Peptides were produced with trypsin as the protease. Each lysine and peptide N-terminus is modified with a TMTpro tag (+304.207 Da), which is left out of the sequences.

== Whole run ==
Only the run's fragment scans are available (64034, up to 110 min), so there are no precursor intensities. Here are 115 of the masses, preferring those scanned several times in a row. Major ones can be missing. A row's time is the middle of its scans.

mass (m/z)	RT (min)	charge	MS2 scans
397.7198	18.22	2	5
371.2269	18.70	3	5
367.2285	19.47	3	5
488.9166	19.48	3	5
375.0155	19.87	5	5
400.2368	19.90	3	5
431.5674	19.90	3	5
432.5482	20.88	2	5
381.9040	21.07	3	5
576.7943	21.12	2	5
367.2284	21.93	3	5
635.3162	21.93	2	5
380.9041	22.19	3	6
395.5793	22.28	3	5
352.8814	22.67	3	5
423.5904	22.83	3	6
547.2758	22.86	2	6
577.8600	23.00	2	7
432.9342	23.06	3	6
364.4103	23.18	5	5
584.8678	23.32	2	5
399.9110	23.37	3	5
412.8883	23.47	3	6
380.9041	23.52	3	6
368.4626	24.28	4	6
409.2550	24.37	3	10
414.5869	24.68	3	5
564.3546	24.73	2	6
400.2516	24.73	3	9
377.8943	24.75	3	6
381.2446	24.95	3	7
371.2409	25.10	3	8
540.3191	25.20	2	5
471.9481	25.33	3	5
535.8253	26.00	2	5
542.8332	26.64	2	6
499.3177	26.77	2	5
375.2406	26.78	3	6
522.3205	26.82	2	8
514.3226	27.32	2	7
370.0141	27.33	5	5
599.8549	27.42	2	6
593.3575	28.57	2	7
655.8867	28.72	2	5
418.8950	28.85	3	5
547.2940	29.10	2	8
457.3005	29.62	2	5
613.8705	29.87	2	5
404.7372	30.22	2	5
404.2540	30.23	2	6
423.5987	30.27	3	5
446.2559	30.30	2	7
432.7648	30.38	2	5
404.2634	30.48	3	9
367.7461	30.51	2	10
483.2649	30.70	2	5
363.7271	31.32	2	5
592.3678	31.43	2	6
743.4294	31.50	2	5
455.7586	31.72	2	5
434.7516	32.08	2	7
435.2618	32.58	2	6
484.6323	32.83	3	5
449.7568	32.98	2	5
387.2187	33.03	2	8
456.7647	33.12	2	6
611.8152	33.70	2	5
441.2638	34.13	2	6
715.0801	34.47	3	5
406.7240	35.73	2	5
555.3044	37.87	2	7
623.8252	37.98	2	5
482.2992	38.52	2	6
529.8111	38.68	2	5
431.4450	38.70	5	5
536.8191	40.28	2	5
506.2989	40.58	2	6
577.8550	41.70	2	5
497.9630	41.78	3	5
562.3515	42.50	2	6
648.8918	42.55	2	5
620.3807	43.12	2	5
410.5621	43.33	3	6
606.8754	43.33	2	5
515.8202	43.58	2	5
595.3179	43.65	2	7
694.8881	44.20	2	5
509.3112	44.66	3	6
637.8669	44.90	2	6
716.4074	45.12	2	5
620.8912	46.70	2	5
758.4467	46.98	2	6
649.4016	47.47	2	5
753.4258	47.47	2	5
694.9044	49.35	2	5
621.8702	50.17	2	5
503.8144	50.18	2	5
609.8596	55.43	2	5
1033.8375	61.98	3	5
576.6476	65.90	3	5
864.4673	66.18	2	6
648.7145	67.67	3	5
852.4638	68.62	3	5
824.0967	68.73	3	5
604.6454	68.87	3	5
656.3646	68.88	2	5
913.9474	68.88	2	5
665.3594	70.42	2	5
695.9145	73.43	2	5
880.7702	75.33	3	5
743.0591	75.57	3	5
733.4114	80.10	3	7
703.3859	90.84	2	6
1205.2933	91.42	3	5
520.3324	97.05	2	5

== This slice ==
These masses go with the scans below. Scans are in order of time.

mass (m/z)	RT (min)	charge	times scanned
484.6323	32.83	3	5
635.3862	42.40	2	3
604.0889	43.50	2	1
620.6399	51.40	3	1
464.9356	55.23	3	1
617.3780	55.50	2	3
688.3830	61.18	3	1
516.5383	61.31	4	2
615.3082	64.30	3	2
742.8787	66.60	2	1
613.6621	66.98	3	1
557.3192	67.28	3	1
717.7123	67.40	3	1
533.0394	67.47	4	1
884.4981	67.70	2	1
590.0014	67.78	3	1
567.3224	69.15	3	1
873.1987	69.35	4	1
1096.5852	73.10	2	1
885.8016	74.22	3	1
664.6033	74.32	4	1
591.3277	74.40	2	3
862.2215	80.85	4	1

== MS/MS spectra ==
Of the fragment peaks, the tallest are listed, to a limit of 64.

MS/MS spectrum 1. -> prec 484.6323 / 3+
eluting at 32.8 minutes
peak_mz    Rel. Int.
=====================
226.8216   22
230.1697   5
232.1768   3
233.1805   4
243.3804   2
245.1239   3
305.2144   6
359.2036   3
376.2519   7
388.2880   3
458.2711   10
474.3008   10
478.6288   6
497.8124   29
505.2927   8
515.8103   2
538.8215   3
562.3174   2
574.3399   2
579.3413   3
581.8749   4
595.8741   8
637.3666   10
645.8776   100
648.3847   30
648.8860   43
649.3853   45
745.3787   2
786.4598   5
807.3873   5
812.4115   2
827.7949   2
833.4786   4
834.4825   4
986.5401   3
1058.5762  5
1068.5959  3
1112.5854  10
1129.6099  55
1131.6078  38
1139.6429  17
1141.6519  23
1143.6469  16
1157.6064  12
Leading candidate: AEGKPVSR (fairly high, 90%)
Peak labels: 497.8124 -> b4++; 458.2711 -> y4+; 474.3008 -> y6++; 595.8741 -> b6++; 505.2927 -> b2+; 376.2519 -> b1+; 305.2144 -> intact tag; 478.6288 -> prec-H2O+++; 245.1239 -> y2-NH3+; 538.8215 -> y7++; 562.3174 -> b3+

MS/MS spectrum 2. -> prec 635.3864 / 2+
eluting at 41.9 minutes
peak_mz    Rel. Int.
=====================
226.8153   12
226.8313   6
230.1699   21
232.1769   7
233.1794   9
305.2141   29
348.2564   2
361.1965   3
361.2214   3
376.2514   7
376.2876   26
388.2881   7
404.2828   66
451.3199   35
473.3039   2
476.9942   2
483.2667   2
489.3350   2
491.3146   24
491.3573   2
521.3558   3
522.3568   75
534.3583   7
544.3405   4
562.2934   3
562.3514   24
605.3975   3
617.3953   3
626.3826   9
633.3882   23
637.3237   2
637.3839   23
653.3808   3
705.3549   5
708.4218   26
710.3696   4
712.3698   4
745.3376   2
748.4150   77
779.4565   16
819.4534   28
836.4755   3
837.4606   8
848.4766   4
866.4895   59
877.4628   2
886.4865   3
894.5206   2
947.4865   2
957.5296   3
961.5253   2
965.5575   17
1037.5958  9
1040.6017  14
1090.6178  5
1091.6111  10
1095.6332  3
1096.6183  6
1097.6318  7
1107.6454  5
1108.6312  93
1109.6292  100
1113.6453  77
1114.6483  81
Leading candidate: VSAADAK (high, 99%)
Peak labels: 748.4150 -> b5+; 522.3568 -> y2+; 404.2828 -> b1+; 866.4895 -> y6+; 451.3199 -> y1+; 305.2141 -> intact tag; 819.4534 -> b6+; 376.2876 -> a1+; 708.4218 -> y4+; 491.3146 -> b2+; 562.3514 -> b3+; 637.3839 -> y3+; 633.3882 -> b4+; 779.4565 -> y5+; 626.3826 -> prec-H2O++; 534.3583 -> a3+; 544.3405 -> b3-H2O+; 848.4766 -> y6-H2O+; 605.3975 -> a4+; 473.3039 -> b2-H2O+

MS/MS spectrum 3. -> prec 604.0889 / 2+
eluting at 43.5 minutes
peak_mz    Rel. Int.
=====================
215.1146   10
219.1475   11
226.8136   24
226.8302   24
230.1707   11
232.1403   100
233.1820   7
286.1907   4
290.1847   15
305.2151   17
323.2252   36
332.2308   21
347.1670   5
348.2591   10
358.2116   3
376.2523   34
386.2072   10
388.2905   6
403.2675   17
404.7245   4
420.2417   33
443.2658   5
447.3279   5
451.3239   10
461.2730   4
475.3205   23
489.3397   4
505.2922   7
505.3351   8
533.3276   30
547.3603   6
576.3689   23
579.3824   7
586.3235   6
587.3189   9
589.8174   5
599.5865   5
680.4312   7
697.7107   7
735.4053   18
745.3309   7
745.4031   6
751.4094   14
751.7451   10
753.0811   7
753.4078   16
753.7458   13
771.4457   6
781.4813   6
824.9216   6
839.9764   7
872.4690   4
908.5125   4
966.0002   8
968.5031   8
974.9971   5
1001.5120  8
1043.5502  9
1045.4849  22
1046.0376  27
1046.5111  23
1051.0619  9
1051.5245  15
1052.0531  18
Leading candidate: no confident match

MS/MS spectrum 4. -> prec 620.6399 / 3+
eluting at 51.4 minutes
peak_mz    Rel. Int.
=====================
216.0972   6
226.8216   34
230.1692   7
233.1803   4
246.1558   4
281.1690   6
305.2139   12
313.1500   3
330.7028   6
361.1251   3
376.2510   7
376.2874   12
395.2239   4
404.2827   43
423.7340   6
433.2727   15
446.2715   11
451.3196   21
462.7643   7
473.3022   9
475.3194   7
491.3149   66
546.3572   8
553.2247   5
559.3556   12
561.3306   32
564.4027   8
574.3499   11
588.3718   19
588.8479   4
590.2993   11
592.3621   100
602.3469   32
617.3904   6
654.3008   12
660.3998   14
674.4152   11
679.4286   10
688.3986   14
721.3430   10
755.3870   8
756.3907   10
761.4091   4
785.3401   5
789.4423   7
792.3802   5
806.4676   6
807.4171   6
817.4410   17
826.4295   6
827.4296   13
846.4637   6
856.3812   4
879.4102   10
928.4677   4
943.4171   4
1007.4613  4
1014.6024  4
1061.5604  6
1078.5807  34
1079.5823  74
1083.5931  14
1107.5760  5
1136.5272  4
Leading candidate: QQVEGASAMGQM(+15.99)FR (fairly high, 90%)
Peak labels: 561.3306 -> b2+; 433.2727 -> b1+; 660.3998 -> b3+; 654.3008 -> y5+; 305.2139 -> intact tag; 721.3430 -> y6-CH4SO+; 879.4102 -> y8-CH4SO+; 789.4423 -> b4+; 846.4637 -> b5+; 785.3401 -> y6+; 792.3802 -> y7-CH4SO+; 856.3812 -> y7+; 943.4171 -> y8+
Probably mixed in: AVAAGM(+15.99)NPM(+15.99)DLK, 3+, precursor 620.01. Ions: 451.3196 -> y1+; 475.3194 -> b2+; 546.3572 -> b3+; 564.4027 -> y2+; 617.3904 -> b4+; 674.4152 -> b5+; 679.4286 -> y3+

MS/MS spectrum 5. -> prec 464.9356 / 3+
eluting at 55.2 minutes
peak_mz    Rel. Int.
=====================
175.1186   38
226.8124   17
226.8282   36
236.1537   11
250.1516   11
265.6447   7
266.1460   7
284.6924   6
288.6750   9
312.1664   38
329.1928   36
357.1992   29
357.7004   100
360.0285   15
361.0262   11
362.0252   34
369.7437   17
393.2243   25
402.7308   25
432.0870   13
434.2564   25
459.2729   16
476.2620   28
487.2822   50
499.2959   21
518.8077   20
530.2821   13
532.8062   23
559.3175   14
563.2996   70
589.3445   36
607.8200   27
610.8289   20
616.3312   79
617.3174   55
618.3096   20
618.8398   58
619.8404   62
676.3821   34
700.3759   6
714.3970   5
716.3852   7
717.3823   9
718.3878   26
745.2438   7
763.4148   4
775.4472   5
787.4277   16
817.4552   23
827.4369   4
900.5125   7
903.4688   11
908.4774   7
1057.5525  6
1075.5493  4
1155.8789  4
Leading candidate: DRVELFPGR (high, 99%)
Peak labels: 487.2822 -> y8++; 312.1664 -> y3-NH3+; 175.1186 -> y1+; 329.1928 -> y3+; 589.3445 -> y5+; 476.2620 -> y4+; 718.3878 -> y6+; 402.7308 -> b4++; 817.4552 -> y7+; 532.8062 -> b6++; 459.2729 -> b5++; 787.4277 -> b4-NH3+; 559.3175 -> b2-NH3+; 288.6750 -> b2++; 900.5125 -> b5-NH3+; 700.3759 -> y6-H2O+

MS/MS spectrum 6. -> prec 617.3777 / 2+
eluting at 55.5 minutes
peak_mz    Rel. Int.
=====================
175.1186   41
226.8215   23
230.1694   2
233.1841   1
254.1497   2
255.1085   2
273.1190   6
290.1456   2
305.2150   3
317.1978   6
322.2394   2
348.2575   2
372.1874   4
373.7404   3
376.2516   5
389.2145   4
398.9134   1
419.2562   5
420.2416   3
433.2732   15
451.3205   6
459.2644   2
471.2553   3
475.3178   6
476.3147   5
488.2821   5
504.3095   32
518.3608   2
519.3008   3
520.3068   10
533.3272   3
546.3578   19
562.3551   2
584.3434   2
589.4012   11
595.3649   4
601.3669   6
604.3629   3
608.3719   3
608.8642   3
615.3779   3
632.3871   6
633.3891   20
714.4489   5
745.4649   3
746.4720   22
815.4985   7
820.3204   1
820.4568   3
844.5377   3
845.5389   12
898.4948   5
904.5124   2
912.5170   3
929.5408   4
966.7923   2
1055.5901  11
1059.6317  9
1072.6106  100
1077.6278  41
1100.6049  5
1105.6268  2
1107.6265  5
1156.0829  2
Leading candidate: NTIIVVDR (high, 99%)
Peak labels: 175.1186 -> y1+; 746.4720 -> b4+; 633.3891 -> b3+; 845.5389 -> b5+; 520.3068 -> b2+; 1059.6317 -> b7+; 815.4985 -> y7+; 601.3669 -> y5+; 273.1190 -> y2-NH3+; 419.2562 -> b1+; 488.2821 -> y4+; 714.4489 -> y6+; 372.1874 -> y3-NH3+; 389.2145 -> y3+; 471.2553 -> y4-NH3+; 608.3719 -> prec-H2O++; 305.2150 -> intact tag; 615.3779 -> b3-H2O+; 608.8642 -> prec-NH3++; 290.1456 -> y2+; 584.3434 -> y5-NH3+

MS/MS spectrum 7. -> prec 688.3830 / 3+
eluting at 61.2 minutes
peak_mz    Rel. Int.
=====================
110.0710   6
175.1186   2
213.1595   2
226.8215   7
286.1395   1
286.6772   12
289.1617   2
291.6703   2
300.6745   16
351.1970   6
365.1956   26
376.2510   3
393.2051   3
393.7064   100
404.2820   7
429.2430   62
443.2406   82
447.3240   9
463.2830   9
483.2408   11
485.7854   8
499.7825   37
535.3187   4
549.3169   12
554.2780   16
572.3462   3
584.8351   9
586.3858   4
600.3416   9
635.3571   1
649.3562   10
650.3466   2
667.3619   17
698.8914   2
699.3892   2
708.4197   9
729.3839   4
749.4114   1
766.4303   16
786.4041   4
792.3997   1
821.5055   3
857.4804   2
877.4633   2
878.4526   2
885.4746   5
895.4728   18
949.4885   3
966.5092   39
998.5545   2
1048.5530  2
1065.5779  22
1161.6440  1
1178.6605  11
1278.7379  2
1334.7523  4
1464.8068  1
Leading candidate: ASHEGVLVAEVIAGHNR (high, 99%)
Peak labels: 393.7064 -> b5++; 443.2406 -> b6++; 966.5092 -> y9+; 499.7825 -> b7++; 365.1956 -> b4++; 1065.5779 -> y10+; 895.4728 -> y8+; 667.3619 -> y6+; 554.2780 -> y5+; 300.6745 -> b3++; 766.4303 -> y7+; 549.3169 -> b8++; 1178.6605 -> y11+; 483.2408 -> y4+; 649.3562 -> b10++; 463.2830 -> b2+; 600.3416 -> b3+; 584.8351 -> b9++; 110.0710 -> Imm-H; 885.4746 -> b6+; 786.4041 -> b5+; 1334.7523 -> y13+; 729.3839 -> b4+; 376.2510 -> b1+; 949.4885 -> y9-NH3+; 572.3462 -> a3+; 857.4804 -> a6+; 699.3892 -> b11++ isotope; 291.6703 -> b3-H2O++; 175.1186 -> y1+; 289.1617 -> y2+; 998.5545 -> b7+; 877.4633 -> y8-H2O+; 698.8914 -> b11++; 1048.5530 -> y10-NH3+; 878.4526 -> y8-NH3+; 213.1595 -> int(VL); 286.1395 -> int(EGV); 749.4114 -> y7-NH3+; 1161.6440 -> y11-NH3+

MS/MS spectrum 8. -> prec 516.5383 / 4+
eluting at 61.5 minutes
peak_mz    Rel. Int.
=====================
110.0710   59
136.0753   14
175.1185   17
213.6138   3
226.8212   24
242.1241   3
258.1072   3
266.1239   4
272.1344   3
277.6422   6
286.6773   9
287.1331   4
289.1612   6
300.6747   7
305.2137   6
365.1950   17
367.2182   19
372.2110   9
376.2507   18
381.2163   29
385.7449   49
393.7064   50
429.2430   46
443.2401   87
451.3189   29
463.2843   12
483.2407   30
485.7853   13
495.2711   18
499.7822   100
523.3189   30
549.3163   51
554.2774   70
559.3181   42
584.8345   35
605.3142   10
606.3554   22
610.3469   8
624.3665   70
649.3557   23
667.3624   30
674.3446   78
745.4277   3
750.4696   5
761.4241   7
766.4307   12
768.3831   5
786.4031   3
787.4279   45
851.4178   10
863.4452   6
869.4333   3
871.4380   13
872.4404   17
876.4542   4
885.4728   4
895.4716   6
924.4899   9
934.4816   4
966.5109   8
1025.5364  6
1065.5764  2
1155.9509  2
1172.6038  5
The same neutral mass as scan 7, in a different charge state and at about the same time. Shared peaks include scan 7's y2+, y4+, y5+, y6+, y7+, y8+, y9+ and y10+.
Leading candidate: ASHEGVLVAEVIAGHNR (high, 99%)
Peak labels: 499.7822 -> b7++; 443.2401 -> b6++; 554.2774 -> y5+; 110.0710 -> Imm-H; 549.3163 -> b8++; 393.7064 -> b5++; 584.8345 -> b9++; 483.2407 -> y4+; 667.3624 -> y6+; 649.3557 -> b10++; 376.2507 -> b1+; 175.1185 -> y1+; 365.1950 -> b4++; 463.2843 -> b2+; 766.4307 -> y7+; 966.5109 -> y9+; 300.6747 -> b3++; 289.1612 -> y2+; 305.2137 -> intact tag; 895.4716 -> y8+; 277.6422 -> y5++; 266.1239 -> int(AGH); 885.4728 -> b6+; 272.1344 -> y2-NH3+; 213.6138 -> y3++; 786.4031 -> b5+; 242.1241 -> y4++; 1065.5764 -> y10+

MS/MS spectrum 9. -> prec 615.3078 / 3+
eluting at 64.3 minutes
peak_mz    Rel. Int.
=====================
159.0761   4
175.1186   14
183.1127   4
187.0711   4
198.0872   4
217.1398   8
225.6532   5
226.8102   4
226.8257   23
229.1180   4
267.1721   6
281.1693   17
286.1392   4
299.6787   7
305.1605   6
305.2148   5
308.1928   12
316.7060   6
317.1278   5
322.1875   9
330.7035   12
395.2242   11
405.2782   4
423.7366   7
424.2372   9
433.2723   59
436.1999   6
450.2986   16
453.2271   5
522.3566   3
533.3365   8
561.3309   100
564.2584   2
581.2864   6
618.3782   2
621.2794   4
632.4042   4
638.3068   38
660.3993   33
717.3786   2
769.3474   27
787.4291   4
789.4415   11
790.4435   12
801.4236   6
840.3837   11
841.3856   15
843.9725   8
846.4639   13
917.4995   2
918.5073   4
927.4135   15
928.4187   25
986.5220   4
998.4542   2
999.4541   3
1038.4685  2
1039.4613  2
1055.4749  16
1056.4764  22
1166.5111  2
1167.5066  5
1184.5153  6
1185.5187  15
Against scan 4, the neutral mass is about 16.00 Da lighter. The peaks in common include scan 4's b1+, b2+, b3+, b4+ and b5+. Moved by the same mass: that scan's y5+ to 638.3068, y6+ to 769.3474, y7+ to 840.3837, y8+ to 927.4135.
Leading candidate: QQVEGASAMGQMFR (high, 99%)
Peak labels: 561.3309 -> b2+; 433.2723 -> b1+; 638.3068 -> y5+; 660.3993 -> b3+; 769.3474 -> y6+; 1055.4749 -> y10+; 927.4135 -> y8+; 175.1186 -> y1+; 846.4639 -> b5+; 840.3837 -> y7+; 789.4415 -> b4+; 322.1875 -> y2+; 533.3365 -> a2+; 305.1605 -> y2-NH3+; 436.1999 -> y3-NH3+; 581.2864 -> y4+; 1184.5153 -> y11+; 305.2148 -> intact tag; 317.1278 -> int(MGQ); 453.2271 -> y3+; 632.4042 -> a3+; 405.2782 -> a1+; 621.2794 -> y5-NH3+; 187.0711 -> int(EG); 286.1392 -> int(VEG); 159.0761 -> int(AS); 986.5220 -> b7-H2O+; 229.1180 -> int(VE); 999.4541 -> y9+ isotope; 564.2584 -> y4-NH3+; 998.4542 -> y9+; 917.4995 -> b6+; 1166.5111 -> y11-H2O+

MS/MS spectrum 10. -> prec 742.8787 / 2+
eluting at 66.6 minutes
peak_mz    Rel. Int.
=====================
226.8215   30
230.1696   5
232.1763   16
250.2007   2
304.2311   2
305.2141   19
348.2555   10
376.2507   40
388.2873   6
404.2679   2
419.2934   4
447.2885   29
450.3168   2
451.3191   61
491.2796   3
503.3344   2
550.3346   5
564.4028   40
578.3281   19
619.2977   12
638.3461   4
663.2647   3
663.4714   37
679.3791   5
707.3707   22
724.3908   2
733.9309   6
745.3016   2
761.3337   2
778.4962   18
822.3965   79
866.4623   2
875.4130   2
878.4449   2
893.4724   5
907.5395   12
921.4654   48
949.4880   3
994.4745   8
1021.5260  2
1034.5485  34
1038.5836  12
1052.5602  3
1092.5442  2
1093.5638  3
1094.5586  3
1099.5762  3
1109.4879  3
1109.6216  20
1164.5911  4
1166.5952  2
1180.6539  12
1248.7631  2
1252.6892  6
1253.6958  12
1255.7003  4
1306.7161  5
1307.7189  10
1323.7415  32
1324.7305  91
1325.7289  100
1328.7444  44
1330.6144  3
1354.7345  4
Leading candidate: ADFIDQMANR (fairly high, 90%)
Peak labels: 376.2507 -> b1+; 305.2141 -> intact tag; 619.2977 -> y5+; 348.2555 -> a1+; 994.4745 -> y8+; 638.3461 -> b3+; 491.2796 -> b2+; 866.4623 -> b5+
Probably mixed in: AAMEDVLK, 2+, precursor 742.94. Ions: 447.2885 -> b2+; 451.3191 -> y1+; 564.4028 -> y2+; 578.3281 -> b3+; 663.4714 -> y3+; 707.3707 -> b4+; 778.4962 -> y4+; 822.3965 -> b5+; 907.5395 -> y5+; 921.4654 -> b6+; 1034.5485 -> b7+; 1038.5836 -> y6+; 1109.6216 -> y7+

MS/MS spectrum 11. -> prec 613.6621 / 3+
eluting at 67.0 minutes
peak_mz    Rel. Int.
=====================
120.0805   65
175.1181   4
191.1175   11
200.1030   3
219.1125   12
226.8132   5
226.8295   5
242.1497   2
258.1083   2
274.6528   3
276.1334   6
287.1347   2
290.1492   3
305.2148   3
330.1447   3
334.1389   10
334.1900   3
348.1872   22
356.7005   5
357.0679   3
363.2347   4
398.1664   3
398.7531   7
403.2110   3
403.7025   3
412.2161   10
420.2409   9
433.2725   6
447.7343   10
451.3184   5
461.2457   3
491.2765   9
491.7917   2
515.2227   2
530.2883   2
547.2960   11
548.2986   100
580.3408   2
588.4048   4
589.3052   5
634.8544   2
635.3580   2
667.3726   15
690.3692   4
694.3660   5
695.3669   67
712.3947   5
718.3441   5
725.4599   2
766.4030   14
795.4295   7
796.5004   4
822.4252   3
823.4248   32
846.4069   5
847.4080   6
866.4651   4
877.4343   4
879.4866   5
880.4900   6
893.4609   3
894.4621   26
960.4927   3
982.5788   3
Leading candidate: QFDALLQEQSAQR as its M+1 isotope (fairly high, 90%)
Peak labels: 695.3669 -> b3+; 120.0805 -> Imm-F; 667.3726 -> a3+; 766.4030 -> b4+; 334.1389 -> int(FDA); 433.2725 -> b1+; 880.4900 -> b5+ isotope; 847.4080 -> y7+ isotope; 846.4069 -> y7+; 879.4866 -> b5+; 718.3441 -> y6+; 589.3052 -> y5+; 175.1181 -> y1+; 461.2457 -> y4+; 305.2148 -> intact tag; 287.1347 -> int(QSA); 580.3408 -> b2+

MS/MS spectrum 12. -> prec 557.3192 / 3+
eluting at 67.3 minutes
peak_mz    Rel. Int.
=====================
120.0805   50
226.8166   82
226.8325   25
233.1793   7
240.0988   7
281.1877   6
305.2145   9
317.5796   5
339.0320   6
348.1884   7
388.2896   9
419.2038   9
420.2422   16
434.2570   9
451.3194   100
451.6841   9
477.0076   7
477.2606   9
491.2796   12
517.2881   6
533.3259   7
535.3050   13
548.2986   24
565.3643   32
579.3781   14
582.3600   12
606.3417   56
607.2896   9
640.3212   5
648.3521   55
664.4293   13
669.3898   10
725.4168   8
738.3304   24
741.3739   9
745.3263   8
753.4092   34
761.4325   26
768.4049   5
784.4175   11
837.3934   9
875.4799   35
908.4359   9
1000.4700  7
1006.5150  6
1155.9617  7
Leading candidate: DIDINMVNK (high, 99%)
Peak labels: 451.3194 -> y1+; 648.3521 -> b3+; 875.4799 -> b5+; 565.3643 -> y2+; 761.4325 -> b4+; 420.2422 -> b1+; 664.4293 -> y3+; 305.2145 -> intact tag; 533.3259 -> b2+; 1006.5150 -> b6+

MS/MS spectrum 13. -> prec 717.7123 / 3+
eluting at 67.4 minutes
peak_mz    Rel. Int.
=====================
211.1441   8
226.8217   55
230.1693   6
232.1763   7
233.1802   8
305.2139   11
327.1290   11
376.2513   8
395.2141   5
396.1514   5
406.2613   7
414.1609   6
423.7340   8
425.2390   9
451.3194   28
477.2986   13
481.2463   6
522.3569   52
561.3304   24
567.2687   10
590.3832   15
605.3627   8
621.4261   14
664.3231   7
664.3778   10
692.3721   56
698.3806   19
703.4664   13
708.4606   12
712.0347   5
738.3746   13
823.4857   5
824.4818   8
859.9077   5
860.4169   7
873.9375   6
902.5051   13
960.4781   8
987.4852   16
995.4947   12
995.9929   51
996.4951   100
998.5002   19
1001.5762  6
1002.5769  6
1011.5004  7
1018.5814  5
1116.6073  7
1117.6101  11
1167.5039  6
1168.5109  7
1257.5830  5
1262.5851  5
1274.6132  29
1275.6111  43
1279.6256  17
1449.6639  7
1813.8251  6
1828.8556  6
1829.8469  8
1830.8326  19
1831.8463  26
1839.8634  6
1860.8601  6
Leading candidate: TAIIWEGDDASQSK, carrying a sodium ion in place of a proton (+21.982 Da) at an undetermined site (low, 40%) or none of these (low, 60%)
Peak labels: 451.3194 -> y1+; 590.3832 -> b3+; 477.2986 -> b2+; 703.4664 -> b4+; 305.2139 -> intact tag; 567.2687 -> y8++; 824.4818 -> y5+; 406.2613 -> b1+; 481.2463 -> y6++; 1018.5814 -> b6+; 712.0347 -> prec-NH3+++; 1262.5851 -> y9+

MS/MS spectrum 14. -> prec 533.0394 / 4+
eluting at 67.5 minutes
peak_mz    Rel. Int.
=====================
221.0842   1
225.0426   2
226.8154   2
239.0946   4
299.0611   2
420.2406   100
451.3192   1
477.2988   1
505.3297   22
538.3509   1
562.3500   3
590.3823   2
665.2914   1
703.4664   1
Leading candidate: TAIIWEGDDASQSK (fairly high, 90%)
Peak labels: 590.3823 -> b3+; 538.3509 -> y2+; 703.4664 -> b4+; 477.2988 -> b2+; 451.3192 -> y1+

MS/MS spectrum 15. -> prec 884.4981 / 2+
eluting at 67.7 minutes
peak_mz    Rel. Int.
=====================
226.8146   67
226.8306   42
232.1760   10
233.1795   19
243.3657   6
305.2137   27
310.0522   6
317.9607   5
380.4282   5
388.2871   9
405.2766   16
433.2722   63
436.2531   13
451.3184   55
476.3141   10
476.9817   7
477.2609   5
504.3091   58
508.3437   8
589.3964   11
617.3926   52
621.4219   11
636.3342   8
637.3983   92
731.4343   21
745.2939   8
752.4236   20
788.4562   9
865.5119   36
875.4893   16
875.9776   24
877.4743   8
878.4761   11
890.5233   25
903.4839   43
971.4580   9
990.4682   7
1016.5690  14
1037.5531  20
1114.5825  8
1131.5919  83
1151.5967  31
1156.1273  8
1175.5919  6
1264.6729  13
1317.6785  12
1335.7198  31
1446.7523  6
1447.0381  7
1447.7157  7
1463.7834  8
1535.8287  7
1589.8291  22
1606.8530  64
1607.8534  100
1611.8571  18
Leading candidate: QAINGDLDWK (high, 99%)
Peak labels: 637.3983 -> y2+; 1131.5919 -> b8+; 433.2722 -> b1+; 504.3091 -> b2+; 451.3184 -> y1+; 617.3926 -> b3+; 903.4839 -> b6+; 865.5119 -> y4+; 1151.5967 -> y7+; 1335.7198 -> y9+; 305.2137 -> intact tag; 875.9776 -> prec-NH3++; 731.4343 -> b4+; 752.4236 -> y3+; 1037.5531 -> y6+; 875.4893 -> prec-H2O++; 405.2766 -> a1+; 1016.5690 -> b7+; 1264.6729 -> y8+; 1317.6785 -> b9+; 589.3964 -> a3+; 476.3141 -> a2+; 788.4562 -> b5+

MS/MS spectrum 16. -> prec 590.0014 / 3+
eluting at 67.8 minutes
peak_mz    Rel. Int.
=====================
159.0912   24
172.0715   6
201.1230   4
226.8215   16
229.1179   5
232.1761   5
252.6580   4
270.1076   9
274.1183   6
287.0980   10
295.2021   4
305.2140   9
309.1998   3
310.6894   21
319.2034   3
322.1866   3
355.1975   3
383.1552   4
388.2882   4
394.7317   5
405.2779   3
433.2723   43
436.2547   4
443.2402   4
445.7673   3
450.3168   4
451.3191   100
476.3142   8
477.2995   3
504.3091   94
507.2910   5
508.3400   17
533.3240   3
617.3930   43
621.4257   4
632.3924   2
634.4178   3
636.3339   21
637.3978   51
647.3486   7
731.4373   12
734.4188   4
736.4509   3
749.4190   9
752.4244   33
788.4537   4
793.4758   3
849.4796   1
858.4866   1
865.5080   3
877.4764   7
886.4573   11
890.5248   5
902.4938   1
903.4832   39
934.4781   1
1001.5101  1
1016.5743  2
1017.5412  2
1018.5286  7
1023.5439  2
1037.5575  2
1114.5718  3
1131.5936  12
Same neutral mass as scan 15, at another charge and at about the same time. Shared peaks include scan 15's b6+, b7+, b8+, y1+, y2+, y3+, y4+ and y6+.
Leading candidate: QAINGDLDWK (high, 99%)
Peak labels: 451.3191 -> y1+; 504.3091 -> b2+; 637.3978 -> y2+; 617.3930 -> b3+; 433.2723 -> b1+; 903.4832 -> b6+; 752.4244 -> y3+; 159.0912 -> Imm-W; 310.6894 -> y2-NH3++; 1131.5936 -> b8+; 731.4373 -> b4+; 886.4573 -> b6-NH3+; 287.0980 -> int(NGD); 305.2140 -> intact tag; 476.3142 -> a2+; 172.0715 -> int(NG); 229.1179 -> int(DL); 734.4188 -> y3-H2O+; 201.1230 -> int(DL-CO); 788.4537 -> b5+; 405.2779 -> a1+; 319.2034 -> y2++; 865.5080 -> y4+; 1114.5718 -> b8-NH3+; 1016.5743 -> b7+; 1037.5575 -> y6+

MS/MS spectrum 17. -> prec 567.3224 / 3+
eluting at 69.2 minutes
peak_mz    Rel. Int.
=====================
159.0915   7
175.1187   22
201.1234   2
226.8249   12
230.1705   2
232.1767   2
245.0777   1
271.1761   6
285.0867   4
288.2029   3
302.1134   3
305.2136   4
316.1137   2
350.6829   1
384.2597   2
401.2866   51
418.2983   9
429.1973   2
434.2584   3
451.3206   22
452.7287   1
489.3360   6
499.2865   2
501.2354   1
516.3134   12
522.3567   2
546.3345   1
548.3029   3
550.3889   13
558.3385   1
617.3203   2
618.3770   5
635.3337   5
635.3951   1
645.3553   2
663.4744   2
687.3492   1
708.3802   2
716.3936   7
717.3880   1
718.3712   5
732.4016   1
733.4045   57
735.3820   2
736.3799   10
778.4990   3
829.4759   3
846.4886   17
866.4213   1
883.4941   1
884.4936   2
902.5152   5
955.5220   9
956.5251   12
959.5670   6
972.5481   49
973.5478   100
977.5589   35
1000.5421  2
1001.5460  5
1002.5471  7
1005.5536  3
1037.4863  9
Leading candidate: ENSTWDLVK (fairly high, 90%)
Peak labels: 451.3206 -> y1+; 550.3889 -> y2+; 736.3799 -> b4+; 1037.4863 -> b6+; 159.0915 -> Imm-W; 635.3337 -> b3+; 718.3712 -> b4-H2O+; 305.2136 -> intact tag; 548.3029 -> b2+; 778.4990 -> y4+; 434.2584 -> b1+; 663.4744 -> y3+; 617.3203 -> b3-H2O+

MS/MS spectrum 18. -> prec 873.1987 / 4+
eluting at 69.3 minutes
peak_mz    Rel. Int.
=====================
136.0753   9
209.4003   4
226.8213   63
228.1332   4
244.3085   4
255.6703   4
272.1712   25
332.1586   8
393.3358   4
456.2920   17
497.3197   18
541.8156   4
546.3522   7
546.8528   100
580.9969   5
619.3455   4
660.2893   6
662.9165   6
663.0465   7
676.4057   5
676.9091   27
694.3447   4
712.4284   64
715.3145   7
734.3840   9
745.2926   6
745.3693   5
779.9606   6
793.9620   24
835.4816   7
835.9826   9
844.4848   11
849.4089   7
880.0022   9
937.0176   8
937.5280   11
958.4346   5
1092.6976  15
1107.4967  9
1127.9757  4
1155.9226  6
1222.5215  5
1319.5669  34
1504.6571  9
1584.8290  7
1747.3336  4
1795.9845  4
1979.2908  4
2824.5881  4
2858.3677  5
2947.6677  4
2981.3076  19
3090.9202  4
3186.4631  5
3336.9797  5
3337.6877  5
Leading candidate: QKGAVPYAYTANLGQPDEEDYDAIPR (high, 99%)
Peak labels: 546.8528 -> b5++; 712.4284 -> b8++; 1319.5669 -> y11+; 676.9091 -> b7++; 272.1712 -> y2+; 793.9620 -> b9++; 497.3197 -> b4++; 456.2920 -> y4+; 1092.6976 -> b5+; 844.4848 -> b10++; 1504.6571 -> y13+; 1107.4967 -> y9+; 880.0022 -> b11++; 734.3840 -> y6+; 835.9826 -> b10-H2O++ isotope; 136.0753 -> Imm-Y; 937.0176 -> b12++; 332.1586 -> int(PYA); 835.4816 -> b10-H2O++; 849.4089 -> y7+; 715.3145 -> y12-H2O++; 660.2893 -> y11++; 1222.5215 -> y10+; 228.1332 -> int(NL)

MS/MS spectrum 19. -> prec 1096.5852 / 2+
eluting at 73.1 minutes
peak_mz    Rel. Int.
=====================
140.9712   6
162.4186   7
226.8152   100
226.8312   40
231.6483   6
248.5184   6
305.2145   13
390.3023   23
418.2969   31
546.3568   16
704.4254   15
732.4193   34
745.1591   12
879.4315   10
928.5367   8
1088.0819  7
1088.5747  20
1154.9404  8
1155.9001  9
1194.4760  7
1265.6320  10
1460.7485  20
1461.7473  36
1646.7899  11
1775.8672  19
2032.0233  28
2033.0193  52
Leading candidate: IQGEPVSGQLNLAGSFDR (fairly high, 90%)
Peak labels: 732.4193 -> b4+; 418.2969 -> b1+; 390.3023 -> a1+; 1460.7485 -> y14+; 546.3568 -> b2+; 704.4254 -> a4+; 305.2145 -> intact tag; 1646.7899 -> y16+; 879.4315 -> y8+; 928.5367 -> b6+; 1088.0819 -> prec-NH3++

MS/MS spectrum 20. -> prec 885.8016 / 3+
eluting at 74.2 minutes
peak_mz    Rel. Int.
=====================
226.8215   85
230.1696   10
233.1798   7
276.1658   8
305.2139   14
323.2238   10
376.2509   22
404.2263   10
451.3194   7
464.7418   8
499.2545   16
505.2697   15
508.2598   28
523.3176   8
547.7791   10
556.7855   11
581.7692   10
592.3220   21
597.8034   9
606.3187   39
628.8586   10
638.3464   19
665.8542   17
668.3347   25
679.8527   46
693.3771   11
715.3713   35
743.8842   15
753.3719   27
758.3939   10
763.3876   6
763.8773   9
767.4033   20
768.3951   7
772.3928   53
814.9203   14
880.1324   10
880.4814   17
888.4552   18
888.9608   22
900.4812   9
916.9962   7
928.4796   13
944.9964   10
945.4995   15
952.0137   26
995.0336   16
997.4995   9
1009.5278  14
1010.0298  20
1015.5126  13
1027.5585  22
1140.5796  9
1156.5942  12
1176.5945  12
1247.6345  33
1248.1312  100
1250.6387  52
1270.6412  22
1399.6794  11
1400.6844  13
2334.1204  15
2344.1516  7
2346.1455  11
Leading candidate: AFDDAKENEFLVYTQTR (high, 99%)
Peak labels: 753.3719 -> b4+; 952.0137 -> y13++; 668.3347 -> y5+; 888.9608 -> b10++ isotope; 1270.6412 -> y10+; 376.2509 -> b1+; 1027.5585 -> y8+; 767.4033 -> y6+; 1010.0298 -> y14++ isotope; 638.3464 -> b3+; 888.4552 -> b10++; 880.4814 -> y7+; 945.4995 -> b11++ isotope; 505.2697 -> y4+; 1009.5278 -> y14++; 814.9203 -> b9++; 305.2139 -> intact tag; 1400.6844 -> y11+ isotope; 1156.5942 -> y9+; 693.3771 -> b7++; 1399.6794 -> y11+; 944.9964 -> b11++; 880.1324 -> prec-NH3+++; 404.2263 -> y3+; 628.8586 -> b6++; 1140.5796 -> y16++; 523.3176 -> b2+; 276.1658 -> y2+

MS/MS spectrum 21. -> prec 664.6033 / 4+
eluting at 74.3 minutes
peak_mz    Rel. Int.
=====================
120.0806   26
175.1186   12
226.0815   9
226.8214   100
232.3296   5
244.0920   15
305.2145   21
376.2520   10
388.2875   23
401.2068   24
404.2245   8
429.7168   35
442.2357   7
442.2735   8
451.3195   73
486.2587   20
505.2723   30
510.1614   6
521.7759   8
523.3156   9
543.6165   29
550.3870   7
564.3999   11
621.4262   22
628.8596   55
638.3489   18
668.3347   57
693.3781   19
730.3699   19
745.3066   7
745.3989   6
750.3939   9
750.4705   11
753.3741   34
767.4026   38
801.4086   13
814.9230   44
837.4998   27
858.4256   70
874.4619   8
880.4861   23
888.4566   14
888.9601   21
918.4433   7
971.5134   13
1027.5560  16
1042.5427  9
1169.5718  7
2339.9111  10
Same neutral mass as scan 20, at another charge and at about the same time. Shared peaks include scan 20's b9++, b10++, y3+, y4+, y5+, y6+, y7+ and y8+.
Leading candidate: AFDDAKENEFLVYTQTR (high, 99%)
Peak labels: 668.3347 -> y5+; 628.8596 -> b6++; 814.9230 -> b9++; 767.4026 -> y6+; 753.3741 -> b4+; 505.2723 -> y4+; 120.0806 -> Imm-F; 880.4861 -> y7+; 305.2145 -> intact tag; 888.9601 -> b10++ isotope; 693.3781 -> b7++; 638.3489 -> b3+; 1027.5560 -> y8+; 888.4566 -> b10++; 175.1186 -> y1+; 376.2520 -> b1+; 523.3156 -> b2+; 404.2245 -> y3+

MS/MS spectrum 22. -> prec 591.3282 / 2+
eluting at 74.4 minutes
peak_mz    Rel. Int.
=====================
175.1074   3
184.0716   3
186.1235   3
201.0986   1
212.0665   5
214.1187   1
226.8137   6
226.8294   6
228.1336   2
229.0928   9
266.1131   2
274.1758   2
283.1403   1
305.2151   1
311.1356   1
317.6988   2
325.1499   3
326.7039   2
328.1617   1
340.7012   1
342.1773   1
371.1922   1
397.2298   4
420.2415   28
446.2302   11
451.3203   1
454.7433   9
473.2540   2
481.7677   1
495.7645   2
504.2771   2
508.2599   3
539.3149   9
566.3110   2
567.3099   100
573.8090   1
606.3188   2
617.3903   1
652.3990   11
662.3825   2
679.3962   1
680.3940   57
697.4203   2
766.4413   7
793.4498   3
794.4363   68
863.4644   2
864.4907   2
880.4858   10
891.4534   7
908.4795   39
Leading candidate: DFINNVGV (high, 99%)
Peak labels: 567.3099 -> b2+; 794.4363 -> b4+; 680.3940 -> b3+; 908.4795 -> b5+; 420.2415 -> b1+; 652.3990 -> a3+; 880.4858 -> a5+; 539.3149 -> a2+; 229.0928 -> int(NN); 891.4534 -> b5-NH3+; 766.4413 -> a4+; 175.1074 -> y2+; 186.1235 -> int(NV-CO); 228.1336 -> int(IN); 274.1758 -> y3+; 662.3825 -> b3-H2O+; 214.1187 -> int(NV); 305.2151 -> intact tag; 201.0986 -> int(NN-CO); 328.1617 -> int(NNV); 371.1922 -> y4-NH3+; 342.1773 -> int(INN)

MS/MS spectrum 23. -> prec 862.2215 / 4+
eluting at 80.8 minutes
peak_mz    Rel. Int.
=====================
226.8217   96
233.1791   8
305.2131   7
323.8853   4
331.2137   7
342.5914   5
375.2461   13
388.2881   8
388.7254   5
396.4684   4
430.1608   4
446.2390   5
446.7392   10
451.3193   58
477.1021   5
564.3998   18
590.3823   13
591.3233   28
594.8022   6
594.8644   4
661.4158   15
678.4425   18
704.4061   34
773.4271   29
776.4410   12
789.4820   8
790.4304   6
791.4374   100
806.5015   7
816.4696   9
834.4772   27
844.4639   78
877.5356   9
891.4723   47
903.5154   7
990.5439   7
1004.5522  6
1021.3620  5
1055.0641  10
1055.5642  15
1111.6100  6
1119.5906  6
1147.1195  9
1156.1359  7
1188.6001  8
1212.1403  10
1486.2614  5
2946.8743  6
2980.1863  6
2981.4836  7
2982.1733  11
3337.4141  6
Leading candidate: ATLADDIDSLGGNKELAEM(+15.99)AQNIK (high, 99%)
Peak labels: 451.3193 -> y1+; 891.4723 -> b6+; 564.3998 -> y2+; 678.4425 -> y3+; 1055.5642 -> y14-NH3++; 661.4158 -> b4+; 590.3823 -> b3+; 776.4410 -> b5+; 1055.0641 -> b15++; 1147.1195 -> b17++; 877.5356 -> y5+; 789.4820 -> y4-NH3+; 1188.6001 -> b9-H2O+; 990.5439 -> b14++; 331.2137 -> y3-NH3++; 305.2131 -> intact tag; 806.5015 -> y4+; 1119.5906 -> b8+; 1111.6100 -> b16++; 1004.5522 -> b7+

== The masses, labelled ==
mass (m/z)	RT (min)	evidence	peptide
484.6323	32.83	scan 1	AEGKPVSR
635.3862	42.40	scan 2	VSAADAK
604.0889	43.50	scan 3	no label
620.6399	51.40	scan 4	QQVEGASAMGQM(+15.99)FR
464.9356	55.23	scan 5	DRVELFPGR
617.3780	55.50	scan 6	NTIIVVDR
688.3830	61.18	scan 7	ASHEGVLVAEVIAGHNR
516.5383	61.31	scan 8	ASHEGVLVAEVIAGHNR
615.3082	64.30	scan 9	QQVEGASAMGQMFR
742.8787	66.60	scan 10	ADFIDQMANR
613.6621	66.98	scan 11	QFDALLQEQSAQR as its M+1 isotope
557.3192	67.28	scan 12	DIDINMVNK
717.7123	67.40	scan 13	TAIIWEGDDASQSK plus a sodium ion in place of a proton (+21.982 Da), site not determined (only a guess)
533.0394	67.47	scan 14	TAIIWEGDDASQSK
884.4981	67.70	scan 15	QAINGDLDWK
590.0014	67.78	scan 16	QAINGDLDWK
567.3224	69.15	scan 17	ENSTWDLVK
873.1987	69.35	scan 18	QKGAVPYAYTANLGQPDEEDYDAIPR
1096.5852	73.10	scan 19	IQGEPVSGQLNLAGSFDR
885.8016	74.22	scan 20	AFDDAKENEFLVYTQTR
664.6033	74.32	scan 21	AFDDAKENEFLVYTQTR
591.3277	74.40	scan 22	DFINNVGV
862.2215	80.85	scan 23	ATLADDIDSLGGNKELAEM(+15.99)AQNIK